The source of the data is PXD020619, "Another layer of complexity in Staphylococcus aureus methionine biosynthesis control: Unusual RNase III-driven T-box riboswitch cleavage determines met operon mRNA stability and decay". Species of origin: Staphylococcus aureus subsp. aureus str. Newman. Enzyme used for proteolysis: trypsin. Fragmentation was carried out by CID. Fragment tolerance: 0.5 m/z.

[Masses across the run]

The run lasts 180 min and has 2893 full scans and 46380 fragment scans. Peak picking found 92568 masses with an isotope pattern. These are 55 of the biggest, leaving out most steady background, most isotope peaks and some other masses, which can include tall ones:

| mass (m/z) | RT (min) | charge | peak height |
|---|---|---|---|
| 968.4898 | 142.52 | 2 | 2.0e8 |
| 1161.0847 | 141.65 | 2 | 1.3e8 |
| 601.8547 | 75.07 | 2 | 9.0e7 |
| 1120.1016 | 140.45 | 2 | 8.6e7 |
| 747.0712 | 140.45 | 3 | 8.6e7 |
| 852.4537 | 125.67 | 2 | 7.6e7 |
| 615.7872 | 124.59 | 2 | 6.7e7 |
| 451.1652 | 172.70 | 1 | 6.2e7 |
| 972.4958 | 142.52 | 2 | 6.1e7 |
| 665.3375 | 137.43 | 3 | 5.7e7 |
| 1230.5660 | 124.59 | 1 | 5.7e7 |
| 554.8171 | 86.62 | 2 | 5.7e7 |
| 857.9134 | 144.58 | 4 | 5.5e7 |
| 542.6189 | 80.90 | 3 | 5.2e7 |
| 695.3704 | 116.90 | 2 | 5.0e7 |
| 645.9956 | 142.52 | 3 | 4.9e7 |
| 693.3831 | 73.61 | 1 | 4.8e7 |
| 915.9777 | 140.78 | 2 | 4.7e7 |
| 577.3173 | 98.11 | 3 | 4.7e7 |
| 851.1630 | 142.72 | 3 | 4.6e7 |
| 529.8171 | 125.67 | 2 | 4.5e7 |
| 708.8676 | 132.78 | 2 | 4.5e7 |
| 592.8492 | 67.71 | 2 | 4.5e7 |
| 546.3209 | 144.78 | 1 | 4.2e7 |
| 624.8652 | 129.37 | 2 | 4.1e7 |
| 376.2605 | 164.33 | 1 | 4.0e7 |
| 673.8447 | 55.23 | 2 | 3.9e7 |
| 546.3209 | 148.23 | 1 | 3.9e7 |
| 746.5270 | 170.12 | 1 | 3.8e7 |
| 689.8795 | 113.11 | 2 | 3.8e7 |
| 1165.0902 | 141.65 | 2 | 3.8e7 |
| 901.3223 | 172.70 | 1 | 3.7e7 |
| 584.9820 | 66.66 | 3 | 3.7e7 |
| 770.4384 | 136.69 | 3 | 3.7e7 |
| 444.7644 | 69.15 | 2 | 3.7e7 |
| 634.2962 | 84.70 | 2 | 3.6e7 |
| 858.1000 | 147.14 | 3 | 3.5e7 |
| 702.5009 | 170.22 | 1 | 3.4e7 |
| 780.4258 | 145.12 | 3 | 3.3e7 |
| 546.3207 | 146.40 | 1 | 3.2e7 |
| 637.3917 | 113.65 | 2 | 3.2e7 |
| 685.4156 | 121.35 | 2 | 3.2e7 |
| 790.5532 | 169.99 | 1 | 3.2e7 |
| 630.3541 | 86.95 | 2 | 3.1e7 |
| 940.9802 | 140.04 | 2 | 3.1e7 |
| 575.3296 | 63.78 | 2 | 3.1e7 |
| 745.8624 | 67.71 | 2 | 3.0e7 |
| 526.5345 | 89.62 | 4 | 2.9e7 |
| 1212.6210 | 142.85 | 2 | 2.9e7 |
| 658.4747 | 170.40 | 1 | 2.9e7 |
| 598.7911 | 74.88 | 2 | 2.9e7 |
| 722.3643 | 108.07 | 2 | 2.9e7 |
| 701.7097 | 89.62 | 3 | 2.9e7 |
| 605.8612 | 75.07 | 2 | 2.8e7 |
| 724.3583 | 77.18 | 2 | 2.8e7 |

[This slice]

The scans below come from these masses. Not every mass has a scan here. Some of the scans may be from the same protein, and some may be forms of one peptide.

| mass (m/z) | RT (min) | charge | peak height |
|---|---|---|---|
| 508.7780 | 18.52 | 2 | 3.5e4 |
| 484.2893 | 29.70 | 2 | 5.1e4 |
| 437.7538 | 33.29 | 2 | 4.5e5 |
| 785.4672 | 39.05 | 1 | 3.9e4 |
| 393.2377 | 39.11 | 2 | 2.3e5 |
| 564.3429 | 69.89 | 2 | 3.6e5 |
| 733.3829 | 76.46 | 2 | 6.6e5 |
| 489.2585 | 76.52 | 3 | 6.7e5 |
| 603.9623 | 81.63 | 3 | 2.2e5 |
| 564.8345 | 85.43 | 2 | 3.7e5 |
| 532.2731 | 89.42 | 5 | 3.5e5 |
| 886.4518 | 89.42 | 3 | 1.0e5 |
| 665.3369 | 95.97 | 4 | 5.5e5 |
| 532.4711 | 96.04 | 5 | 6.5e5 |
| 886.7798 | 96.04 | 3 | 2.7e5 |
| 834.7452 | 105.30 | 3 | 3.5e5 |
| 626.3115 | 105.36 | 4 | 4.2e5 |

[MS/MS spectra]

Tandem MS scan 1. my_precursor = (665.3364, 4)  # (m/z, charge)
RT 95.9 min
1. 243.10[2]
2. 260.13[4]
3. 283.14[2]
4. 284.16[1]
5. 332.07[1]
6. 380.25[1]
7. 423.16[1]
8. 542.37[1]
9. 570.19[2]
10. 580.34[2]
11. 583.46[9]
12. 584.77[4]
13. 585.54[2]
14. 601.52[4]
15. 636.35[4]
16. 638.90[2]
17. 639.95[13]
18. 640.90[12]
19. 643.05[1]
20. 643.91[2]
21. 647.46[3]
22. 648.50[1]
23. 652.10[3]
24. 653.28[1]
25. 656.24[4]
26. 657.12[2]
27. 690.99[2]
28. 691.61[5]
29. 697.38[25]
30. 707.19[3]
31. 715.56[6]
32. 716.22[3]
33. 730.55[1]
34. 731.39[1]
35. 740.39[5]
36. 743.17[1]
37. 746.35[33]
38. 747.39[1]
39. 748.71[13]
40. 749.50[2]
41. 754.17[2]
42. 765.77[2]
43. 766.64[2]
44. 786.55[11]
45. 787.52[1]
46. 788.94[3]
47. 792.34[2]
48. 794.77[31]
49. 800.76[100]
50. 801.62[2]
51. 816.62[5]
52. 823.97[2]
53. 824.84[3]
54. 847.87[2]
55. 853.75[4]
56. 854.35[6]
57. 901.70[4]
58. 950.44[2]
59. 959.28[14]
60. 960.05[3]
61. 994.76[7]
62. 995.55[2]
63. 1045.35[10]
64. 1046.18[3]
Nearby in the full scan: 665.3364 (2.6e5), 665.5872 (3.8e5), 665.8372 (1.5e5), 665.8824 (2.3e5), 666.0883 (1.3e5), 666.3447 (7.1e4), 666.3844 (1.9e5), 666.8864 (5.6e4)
Peak annotations: y20^3 at 800.76, y19^3 at 746.35, y20-H2O^3 or y20-NH3^3 at 794.77, y11^2 or y18^3 at 697.38, y16^2 at 959.28, y16^3 at 639.95, b19^3 at 748.71, y18^2 at 1045.35, y9^2 at 583.46, y17^2 at 994.76, y13^2 at 816.62, y15^2 at 901.70, b2 at 260.13
Match: VC[Carbamidomethyl]YFTAN[Deamidated]GITHIDYKDTELLKR
Confidence in the match: 0.90
From: Small ribosomal subunit protein bS18 (rpsR, A6QE49)

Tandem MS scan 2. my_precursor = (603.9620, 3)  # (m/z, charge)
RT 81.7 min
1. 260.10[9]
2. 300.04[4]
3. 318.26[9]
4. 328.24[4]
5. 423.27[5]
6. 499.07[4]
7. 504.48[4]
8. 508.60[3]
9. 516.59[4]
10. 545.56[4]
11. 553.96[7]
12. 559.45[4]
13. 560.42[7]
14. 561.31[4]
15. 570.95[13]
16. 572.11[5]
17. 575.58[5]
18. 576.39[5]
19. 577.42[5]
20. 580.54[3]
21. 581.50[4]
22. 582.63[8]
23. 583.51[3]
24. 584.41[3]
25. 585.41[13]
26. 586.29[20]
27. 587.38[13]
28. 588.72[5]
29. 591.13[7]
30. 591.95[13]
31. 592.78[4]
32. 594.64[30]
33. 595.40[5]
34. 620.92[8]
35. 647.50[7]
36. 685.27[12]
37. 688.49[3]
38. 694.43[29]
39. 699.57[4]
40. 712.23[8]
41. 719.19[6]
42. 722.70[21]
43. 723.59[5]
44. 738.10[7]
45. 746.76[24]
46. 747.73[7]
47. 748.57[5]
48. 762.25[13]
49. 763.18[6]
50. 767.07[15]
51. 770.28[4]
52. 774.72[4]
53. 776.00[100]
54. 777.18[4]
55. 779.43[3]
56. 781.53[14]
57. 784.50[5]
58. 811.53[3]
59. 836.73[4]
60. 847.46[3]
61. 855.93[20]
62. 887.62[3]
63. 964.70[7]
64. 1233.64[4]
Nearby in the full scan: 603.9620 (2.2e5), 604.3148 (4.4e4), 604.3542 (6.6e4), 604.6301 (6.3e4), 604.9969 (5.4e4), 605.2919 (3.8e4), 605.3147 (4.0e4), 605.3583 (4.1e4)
Peak annotations: y13^2 at 776.00, y12^2 at 694.43, b13^2 at 746.76, y14^2 at 855.93, y13-H2O^2 at 767.07, y12-H2O^2 at 685.27, y2 at 318.26, b2 at 260.10, y11^2 at 620.92, y6 at 784.50, b3 at 423.27
Match: VC[Carbamidomethyl]YFTANGITHIDYK[Label:13C(6)15N(2)]
Confidence in the match: 0.75
From: Small ribosomal subunit protein bS18 (rpsR, A6QE49), if the peptide is right

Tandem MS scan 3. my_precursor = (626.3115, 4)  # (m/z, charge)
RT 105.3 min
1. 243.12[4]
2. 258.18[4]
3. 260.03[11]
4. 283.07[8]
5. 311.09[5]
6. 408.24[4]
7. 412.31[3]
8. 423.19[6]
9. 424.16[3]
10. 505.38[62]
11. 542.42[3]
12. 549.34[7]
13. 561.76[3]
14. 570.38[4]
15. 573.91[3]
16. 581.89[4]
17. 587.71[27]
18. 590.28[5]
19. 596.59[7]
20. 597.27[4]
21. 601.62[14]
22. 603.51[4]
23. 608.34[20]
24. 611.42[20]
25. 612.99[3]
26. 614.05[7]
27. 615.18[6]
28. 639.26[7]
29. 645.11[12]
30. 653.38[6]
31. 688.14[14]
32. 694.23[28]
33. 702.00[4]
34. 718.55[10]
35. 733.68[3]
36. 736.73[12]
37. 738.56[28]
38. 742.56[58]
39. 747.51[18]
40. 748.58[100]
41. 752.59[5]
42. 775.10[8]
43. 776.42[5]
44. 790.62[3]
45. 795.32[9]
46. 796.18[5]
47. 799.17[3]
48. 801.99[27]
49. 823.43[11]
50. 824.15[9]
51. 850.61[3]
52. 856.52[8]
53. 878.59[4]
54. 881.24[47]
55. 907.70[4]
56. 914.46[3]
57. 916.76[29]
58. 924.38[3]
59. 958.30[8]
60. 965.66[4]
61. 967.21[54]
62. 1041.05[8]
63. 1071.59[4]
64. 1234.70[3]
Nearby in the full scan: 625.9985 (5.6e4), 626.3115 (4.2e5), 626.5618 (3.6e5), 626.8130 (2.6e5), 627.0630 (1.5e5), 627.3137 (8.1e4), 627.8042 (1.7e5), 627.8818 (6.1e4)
Against scan 1, the neutral mass is about 156.10 Da lighter. Moved by the same mass, divided by the ion's charge: scan 1's y9^2 to 505.38 (y8^2 here), y15^2 to 823.43 (y14^2 here), y16^2 to 881.24 (y15^2 here), y16^3 to 587.71 (y15^3 here), y17^2 to 916.76 (y16^2 here).
Peak annotations: y19^3 or b19^3 at 748.58, y8^2 at 505.38, y17^2 at 967.21, y15^2 at 881.24, y16^2 at 916.76, y12^2 or b13-H2O^2 at 738.56, y18^3 at 694.23, y20^3 at 801.99, y15^3 at 587.71, b13^2 at 747.51, y11^2 at 688.14, y17^3 at 645.11, b2 or y2 at 260.03, y14^2 at 823.43, y6 at 718.55, y13^2 at 795.32, b5-H2O at 653.38, b3 at 423.19, b4 at 570.38, y5 at 603.51, b8 at 914.46
Match: VC[Carbamidomethyl]YFTAN[Deamidated]GITHIDYKDTELLK
Confidence in the match: 0.90
From: Small ribosomal subunit protein bS18 (rpsR, A6QE49)

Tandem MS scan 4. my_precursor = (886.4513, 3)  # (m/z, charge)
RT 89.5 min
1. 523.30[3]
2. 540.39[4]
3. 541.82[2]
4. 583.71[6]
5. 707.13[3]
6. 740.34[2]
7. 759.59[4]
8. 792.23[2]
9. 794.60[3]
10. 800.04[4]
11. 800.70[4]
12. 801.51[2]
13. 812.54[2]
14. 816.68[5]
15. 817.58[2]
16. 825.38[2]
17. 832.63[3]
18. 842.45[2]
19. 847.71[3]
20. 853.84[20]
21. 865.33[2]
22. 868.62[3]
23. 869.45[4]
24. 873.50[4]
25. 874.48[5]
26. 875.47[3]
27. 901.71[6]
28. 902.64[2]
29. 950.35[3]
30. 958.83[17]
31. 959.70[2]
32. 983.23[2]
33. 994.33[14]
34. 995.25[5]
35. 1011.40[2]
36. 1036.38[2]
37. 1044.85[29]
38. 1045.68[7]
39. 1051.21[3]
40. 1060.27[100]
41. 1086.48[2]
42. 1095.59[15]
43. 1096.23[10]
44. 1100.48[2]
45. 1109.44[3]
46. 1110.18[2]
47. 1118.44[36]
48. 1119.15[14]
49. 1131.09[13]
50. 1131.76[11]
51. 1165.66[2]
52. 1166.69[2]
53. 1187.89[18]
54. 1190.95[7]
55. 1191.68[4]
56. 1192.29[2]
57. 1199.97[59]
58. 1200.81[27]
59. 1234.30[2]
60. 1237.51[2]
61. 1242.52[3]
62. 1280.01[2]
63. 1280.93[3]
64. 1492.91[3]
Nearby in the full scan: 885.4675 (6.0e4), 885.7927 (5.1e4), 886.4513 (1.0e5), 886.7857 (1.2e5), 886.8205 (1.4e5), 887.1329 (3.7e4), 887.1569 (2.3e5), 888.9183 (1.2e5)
Against scan 1, the neutral mass is about 0.98 Da lighter. Recurring here: that scan's y13^2, y15^2, y16^2 and y17^2.
Peak annotations: y20^2 at 1199.97, y19^2 at 1118.44, y18^2 at 1044.85, y21^3 at 853.84, y16^2 at 958.83, y17^2 at 994.33, y15^2 at 901.71, y13^2 at 816.68, y7 at 874.48, y6 at 759.59, y7+i at 875.47, y9 at 1165.66, y9+i at 1166.69
Match: VC[Carbamidomethyl]YFTANGITHIDYKDTELLKR
Confidence in the match: 0.99
From: Small ribosomal subunit protein bS18 (rpsR, A6QE49)

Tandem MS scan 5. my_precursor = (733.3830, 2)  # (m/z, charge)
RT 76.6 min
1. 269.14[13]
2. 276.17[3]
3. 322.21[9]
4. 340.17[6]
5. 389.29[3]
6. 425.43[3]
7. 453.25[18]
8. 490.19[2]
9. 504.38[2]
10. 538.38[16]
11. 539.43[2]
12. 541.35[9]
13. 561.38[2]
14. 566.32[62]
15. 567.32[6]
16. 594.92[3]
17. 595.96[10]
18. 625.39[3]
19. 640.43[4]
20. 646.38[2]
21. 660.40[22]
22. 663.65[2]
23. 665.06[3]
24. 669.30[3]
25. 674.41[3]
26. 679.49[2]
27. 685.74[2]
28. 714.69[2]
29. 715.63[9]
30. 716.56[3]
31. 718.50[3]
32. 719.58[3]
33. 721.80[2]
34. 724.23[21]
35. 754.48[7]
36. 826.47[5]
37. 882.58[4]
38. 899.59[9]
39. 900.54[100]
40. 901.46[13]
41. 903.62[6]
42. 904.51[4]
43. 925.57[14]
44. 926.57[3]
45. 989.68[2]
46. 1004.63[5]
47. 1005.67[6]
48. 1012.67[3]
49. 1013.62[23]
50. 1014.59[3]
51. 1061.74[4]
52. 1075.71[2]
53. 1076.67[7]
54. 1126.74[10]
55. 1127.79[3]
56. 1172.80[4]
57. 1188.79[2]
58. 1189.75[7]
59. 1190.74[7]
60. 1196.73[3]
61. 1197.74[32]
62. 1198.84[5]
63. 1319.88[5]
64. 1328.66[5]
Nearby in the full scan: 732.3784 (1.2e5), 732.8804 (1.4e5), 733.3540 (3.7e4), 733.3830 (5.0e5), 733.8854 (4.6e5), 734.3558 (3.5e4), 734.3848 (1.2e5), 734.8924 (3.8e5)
Peak annotations: y7 at 900.54, b5 at 566.32, y10 at 1197.74, y8 at 1013.62, b11^2 at 660.40, p-H2O^2 at 724.23, b4 at 453.25, a5 at 538.38, b8 at 925.57, y7+i at 901.46, b2 at 269.14, y9 at 1126.74, b10^2 at 595.96, b3-H2O at 322.21, y4 at 541.35, b10 at 1190.74, b5+i at 567.32, b3 at 340.17, y10+i at 1198.84, b11 at 1319.88, b7 at 826.47, b10-H2O at 1172.80, y7-H2O at 882.58, y5 at 640.43, b9 at 1061.74, y9+i at 1127.79, y8+i at 1014.59, b8+i at 926.57, y2 at 276.17, y11^2 at 665.06
Match: HMALLPYVK[Label:13C(6)15N(2)]EEQ
Confidence in the match: 0.99
From: Small ribosomal subunit protein bS18 (rpsR, A6QE49)

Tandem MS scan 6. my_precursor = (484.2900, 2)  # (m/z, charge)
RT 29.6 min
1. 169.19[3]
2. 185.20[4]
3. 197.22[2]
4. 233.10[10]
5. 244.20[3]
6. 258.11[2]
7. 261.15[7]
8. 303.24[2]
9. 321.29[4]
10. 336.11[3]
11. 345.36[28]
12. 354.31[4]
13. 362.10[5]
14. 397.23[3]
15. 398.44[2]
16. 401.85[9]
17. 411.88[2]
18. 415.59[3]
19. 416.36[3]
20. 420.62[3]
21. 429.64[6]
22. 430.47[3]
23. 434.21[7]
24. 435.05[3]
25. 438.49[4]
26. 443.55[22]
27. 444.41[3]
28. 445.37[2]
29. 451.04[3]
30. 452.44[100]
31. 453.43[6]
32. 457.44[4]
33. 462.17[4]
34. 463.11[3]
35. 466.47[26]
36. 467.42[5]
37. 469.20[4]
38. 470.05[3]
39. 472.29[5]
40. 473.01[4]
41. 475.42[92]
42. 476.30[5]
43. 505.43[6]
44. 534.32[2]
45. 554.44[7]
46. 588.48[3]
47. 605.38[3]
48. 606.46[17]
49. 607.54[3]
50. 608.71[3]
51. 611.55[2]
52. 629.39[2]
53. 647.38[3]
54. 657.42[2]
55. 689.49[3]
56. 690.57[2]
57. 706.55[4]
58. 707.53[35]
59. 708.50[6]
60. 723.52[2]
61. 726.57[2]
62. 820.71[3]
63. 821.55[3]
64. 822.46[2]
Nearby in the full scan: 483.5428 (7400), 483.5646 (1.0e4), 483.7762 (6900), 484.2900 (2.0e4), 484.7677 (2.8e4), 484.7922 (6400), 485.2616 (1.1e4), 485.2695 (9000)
Peak annotations: p-H2O^2 at 475.42, y6 at 707.53, y6-H2O^2 at 345.36, y5 at 606.46, a2 at 233.10, y7-H2O^2 at 401.85, b2 at 261.15, y6+i at 708.50, y4 at 505.43, y2 at 321.29, y1 at 185.20, b6 at 647.38, y6-H2O at 689.49, y5-H2O at 588.48, y5+i at 607.54, b5 at 534.32, y2-H2O at 303.24, b6-H2O at 629.39
Match: M[Oxidation]LTTAIK[Label:13C(6)15N(2)]R[Label:13C(6)15N(4)]
Confidence in the match: 0.99
From: Small ribosomal subunit protein bS18 (rpsR, A6QE49)

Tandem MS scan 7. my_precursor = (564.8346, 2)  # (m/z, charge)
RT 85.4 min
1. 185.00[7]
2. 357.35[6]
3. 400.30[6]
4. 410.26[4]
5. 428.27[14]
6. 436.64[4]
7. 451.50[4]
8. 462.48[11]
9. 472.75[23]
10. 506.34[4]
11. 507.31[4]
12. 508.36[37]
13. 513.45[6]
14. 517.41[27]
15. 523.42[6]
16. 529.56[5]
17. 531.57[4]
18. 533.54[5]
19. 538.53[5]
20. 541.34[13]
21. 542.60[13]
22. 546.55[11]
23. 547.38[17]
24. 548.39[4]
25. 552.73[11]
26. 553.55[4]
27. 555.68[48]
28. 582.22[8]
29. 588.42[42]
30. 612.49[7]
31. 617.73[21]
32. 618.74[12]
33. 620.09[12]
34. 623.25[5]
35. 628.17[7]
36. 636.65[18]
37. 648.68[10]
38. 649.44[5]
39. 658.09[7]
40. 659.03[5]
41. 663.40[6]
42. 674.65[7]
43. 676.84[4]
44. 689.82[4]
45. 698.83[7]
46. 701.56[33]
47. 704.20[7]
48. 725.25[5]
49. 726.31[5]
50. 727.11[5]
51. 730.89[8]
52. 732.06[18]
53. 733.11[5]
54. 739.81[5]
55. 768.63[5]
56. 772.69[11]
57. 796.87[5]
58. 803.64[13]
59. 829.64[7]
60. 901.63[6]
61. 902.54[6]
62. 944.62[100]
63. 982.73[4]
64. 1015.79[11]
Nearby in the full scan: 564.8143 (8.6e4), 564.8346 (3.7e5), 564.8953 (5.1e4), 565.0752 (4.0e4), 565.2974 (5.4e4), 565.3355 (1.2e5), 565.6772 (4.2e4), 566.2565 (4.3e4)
Peak annotations: y10 at 944.62, p-H2O^2 at 555.68, y6 at 588.42, y11^2 at 508.36, y7 at 701.56, y5 at 517.41, y10^2 at 472.75, b5 at 428.27, b6 at 541.34, y8 at 772.69, y11 at 1015.79, y9 at 829.64, b7 at 612.49, b6-H2O at 523.42, b4 at 357.35, a5 at 400.30, b11 at 982.73, b5-H2O at 410.26
Match: LAN[Deamidated]GALAGSILK
Confidence in the match: 0.99
From: N-acetylglucosamine-6-phosphate deacetylase (nagA, A0A0H3K7G5)

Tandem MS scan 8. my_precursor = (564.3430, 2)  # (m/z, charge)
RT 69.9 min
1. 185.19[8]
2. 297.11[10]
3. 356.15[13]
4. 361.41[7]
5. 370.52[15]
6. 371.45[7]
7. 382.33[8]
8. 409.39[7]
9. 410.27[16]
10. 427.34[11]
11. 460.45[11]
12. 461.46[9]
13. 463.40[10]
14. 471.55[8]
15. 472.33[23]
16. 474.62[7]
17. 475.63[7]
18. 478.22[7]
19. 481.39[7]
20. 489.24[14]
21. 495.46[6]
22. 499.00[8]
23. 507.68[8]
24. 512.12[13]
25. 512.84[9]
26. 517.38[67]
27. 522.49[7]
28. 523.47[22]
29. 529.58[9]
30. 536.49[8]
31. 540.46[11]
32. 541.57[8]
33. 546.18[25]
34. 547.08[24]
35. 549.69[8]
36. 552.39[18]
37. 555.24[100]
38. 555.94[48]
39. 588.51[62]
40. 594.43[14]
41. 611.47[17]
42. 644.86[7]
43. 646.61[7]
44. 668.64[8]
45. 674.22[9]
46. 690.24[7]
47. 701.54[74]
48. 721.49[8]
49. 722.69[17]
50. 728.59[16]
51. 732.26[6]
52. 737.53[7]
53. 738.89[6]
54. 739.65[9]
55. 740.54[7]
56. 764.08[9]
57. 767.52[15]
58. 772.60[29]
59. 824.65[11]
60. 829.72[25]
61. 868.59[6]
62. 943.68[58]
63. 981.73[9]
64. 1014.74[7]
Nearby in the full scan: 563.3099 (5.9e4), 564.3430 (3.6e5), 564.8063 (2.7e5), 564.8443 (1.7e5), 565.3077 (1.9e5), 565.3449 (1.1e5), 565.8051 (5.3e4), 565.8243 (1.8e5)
Relative to scan 7, this peptide measures about 0.98 Da lighter. The peaks in common include scan 7's y5, y6, y7, y8, y9 and y10^2.
Peak annotations: p-H2O^2 at 555.24, y7 at 701.54, y5 at 517.38, y6 at 588.51, y10 at 943.68, y8 at 772.60, y9 at 829.72, y10^2 at 472.33, b6-NH3 at 523.47, b7 at 611.47, b5-NH3 at 410.27, b7-NH3 at 594.43, b4 at 356.15, y4 at 460.45, b5 at 427.34, b6 at 540.46, b11 at 981.73, b2 at 185.19, b8 at 668.64, y11-H2O^2 at 499.00, b6-H2O at 522.49, y11 at 1014.74, b9-H2O at 737.53, b5-H2O at 409.39, b10 at 868.59
Match: LANGALAGSILK
Confidence in the match: 0.99
From: N-acetylglucosamine-6-phosphate deacetylase (nagA, A0A0H3K7G5)

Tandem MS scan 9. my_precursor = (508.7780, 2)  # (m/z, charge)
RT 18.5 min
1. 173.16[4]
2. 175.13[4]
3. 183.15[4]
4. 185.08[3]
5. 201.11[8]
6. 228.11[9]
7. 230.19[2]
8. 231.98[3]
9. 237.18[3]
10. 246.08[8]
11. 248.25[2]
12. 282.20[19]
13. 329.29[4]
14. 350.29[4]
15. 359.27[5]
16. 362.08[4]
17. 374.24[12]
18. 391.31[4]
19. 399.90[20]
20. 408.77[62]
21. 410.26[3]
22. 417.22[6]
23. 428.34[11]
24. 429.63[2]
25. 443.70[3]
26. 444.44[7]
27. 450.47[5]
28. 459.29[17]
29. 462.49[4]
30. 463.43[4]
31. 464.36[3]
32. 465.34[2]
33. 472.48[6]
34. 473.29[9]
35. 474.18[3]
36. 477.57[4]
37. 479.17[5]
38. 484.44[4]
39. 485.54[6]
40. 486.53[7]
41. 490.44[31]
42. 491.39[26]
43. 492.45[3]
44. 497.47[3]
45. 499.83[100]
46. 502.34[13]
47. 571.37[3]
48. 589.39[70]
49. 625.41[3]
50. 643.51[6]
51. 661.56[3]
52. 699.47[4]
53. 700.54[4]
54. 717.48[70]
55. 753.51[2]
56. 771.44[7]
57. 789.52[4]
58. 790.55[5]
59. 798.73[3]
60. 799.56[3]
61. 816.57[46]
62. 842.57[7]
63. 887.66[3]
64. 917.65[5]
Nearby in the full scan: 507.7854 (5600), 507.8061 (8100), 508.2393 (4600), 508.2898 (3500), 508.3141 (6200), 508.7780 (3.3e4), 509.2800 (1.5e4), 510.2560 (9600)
Peak annotations: p-H2O^2 at 499.83, y6 at 717.48, y5 at 589.39, y7^2 at 408.77, y7 at 816.57, y7-H2O^2 at 399.90, b3-H2O at 282.20, y8^2 at 459.29, y4 at 502.34, y3 at 374.24, b4 at 428.34, y2-H2O at 228.11, y2 at 246.08, b2 at 201.11, b8 at 842.57, b7 at 771.44, b6 at 643.51, y8 at 917.65, y1 at 175.13, b2-H2O at 183.15, a2 at 173.16, y6-H2O at 699.47, y7-NH3 at 799.56, y5-H2O at 571.37, b5-H2O at 497.47, b4-H2O at 410.26, b6-H2O at 625.41, b7-H2O at 753.51
Match: VTVQSQQAR
Confidence in the match: 0.99
From: N-acetylglucosamine-6-phosphate deacetylase (nagA, A0A0H3K7G5)

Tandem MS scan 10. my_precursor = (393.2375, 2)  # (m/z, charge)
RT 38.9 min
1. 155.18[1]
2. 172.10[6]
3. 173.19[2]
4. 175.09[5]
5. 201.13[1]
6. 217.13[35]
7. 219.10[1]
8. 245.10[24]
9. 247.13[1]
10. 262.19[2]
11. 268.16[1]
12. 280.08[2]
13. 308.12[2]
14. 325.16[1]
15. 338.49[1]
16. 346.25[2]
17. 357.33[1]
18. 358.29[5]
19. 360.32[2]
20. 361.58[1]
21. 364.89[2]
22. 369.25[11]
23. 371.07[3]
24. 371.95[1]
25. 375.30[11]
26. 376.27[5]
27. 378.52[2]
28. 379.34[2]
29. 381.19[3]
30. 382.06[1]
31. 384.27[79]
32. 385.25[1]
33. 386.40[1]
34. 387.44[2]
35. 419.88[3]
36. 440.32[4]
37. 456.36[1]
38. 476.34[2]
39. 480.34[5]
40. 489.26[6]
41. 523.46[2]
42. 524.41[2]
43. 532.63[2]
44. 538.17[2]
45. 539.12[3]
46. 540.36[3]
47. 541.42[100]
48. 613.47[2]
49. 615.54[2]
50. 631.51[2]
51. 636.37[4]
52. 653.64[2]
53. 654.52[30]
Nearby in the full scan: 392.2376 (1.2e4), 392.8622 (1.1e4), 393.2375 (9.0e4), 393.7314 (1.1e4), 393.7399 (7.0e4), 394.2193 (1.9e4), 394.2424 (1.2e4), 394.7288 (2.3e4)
Peak annotations: y5 at 541.42, p-H2O^2 at 384.27, a2 at 217.13, y6 at 654.52, b2 at 245.10, y4 at 440.32, y6-H2O at 636.37, y5-NH3 at 524.41
Match: MLTTAIK[Label:13C(6)15N(2)]
Confidence in the match: 0.98
From: Small ribosomal subunit protein bS18 (rpsR, A6QE49)

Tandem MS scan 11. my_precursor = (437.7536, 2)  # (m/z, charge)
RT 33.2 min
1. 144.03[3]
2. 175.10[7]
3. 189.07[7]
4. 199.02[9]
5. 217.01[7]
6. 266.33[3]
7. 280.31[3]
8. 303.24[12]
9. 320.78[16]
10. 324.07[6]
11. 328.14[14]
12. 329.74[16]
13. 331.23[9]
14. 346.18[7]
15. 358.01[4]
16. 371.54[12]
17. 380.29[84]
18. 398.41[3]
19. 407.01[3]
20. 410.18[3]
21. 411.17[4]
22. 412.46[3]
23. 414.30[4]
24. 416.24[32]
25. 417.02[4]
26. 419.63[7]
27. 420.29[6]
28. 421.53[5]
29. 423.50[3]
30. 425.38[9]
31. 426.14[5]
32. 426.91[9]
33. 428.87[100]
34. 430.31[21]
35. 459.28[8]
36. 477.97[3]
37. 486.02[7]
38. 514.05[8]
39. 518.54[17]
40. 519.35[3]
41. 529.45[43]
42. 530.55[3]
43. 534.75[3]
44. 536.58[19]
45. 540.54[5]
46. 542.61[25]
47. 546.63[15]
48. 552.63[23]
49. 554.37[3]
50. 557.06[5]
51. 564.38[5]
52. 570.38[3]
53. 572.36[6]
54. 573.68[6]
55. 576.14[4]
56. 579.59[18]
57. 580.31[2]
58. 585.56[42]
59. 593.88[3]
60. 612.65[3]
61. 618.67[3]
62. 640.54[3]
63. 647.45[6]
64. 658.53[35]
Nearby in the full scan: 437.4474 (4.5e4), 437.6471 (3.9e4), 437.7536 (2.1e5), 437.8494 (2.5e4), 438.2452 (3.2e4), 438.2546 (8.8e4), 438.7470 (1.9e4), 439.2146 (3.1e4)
Peak annotations: p-H2O^2 at 428.87, y6^2 at 380.29, y4 at 529.45, y5 at 658.53, y3 at 416.24, y5^2 at 329.74, y5-H2O^2 at 320.78, b3-H2O at 328.14, y2 at 303.24, b4 at 459.28, b3 at 346.18, y1 at 175.10, a2 at 189.07, b5 at 572.36, y4+i at 530.55, y5-H2O at 640.54, b5-H2O at 554.37
Match: DTELLKR
Confidence in the match: 0.99
From: Small ribosomal subunit protein bS18 (rpsR, A6QE49)

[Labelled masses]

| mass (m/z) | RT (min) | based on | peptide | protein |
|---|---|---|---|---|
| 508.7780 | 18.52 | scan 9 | VTVQSQQAR | nagA |
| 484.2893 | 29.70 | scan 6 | M[Oxidation]LTTAIK[Label:13C(6)15N(2)]R[Label:13C(6)15N(4)] | rpsR |
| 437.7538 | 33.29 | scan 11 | DTELLKR | rpsR |
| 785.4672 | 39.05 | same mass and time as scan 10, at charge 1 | MLTTAIK[Label:13C(6)15N(2)] | rpsR |
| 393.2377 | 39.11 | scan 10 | MLTTAIK[Label:13C(6)15N(2)] | rpsR |
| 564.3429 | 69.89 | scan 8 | LANGALAGSILK | nagA |
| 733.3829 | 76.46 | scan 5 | HMALLPYVK[Label:13C(6)15N(2)]EEQ | rpsR |
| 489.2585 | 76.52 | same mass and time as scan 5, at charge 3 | HMALLPYVK[Label:13C(6)15N(2)]EEQ | rpsR |
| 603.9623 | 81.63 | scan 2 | VC[Carbamidomethyl]YFTANGITHIDYK[Label:13C(6)15N(2)] (uncertain) | rpsR, if the peptide is right |
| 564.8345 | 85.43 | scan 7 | LAN[Deamidated]GALAGSILK | nagA |
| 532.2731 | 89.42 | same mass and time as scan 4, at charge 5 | VC[Carbamidomethyl]YFTANGITHIDYKDTELLKR | rpsR |
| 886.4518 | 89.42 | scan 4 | VC[Carbamidomethyl]YFTANGITHIDYKDTELLKR | rpsR |
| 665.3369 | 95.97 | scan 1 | VC[Carbamidomethyl]YFTAN[Deamidated]GITHIDYKDTELLKR | rpsR |
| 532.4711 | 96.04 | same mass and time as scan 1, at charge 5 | VC[Carbamidomethyl]YFTAN[Deamidated]GITHIDYKDTELLKR | rpsR |
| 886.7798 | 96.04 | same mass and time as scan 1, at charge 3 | VC[Carbamidomethyl]YFTAN[Deamidated]GITHIDYKDTELLKR | rpsR |
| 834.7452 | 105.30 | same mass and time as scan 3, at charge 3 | VC[Carbamidomethyl]YFTAN[Deamidated]GITHIDYKDTELLK | rpsR |
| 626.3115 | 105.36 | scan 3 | VC[Carbamidomethyl]YFTAN[Deamidated]GITHIDYKDTELLK | rpsR |

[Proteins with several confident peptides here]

- Scans 1, 3, 4, 5, 6, 10 and 11: 6 peptides of Small ribosomal subunit protein bS18 (rpsR, A6QE49). These scans cover residues 15-36, 59-66 and 69-80 of its 80 residues. Scan 2 may belong here too.
- Scans 7, 8 and 9: 2 peptides of N-acetylglucosamine-6-phosphate deacetylase (nagA, A0A0H3K7G5). These scans cover residues 303-323 of its 393 residues.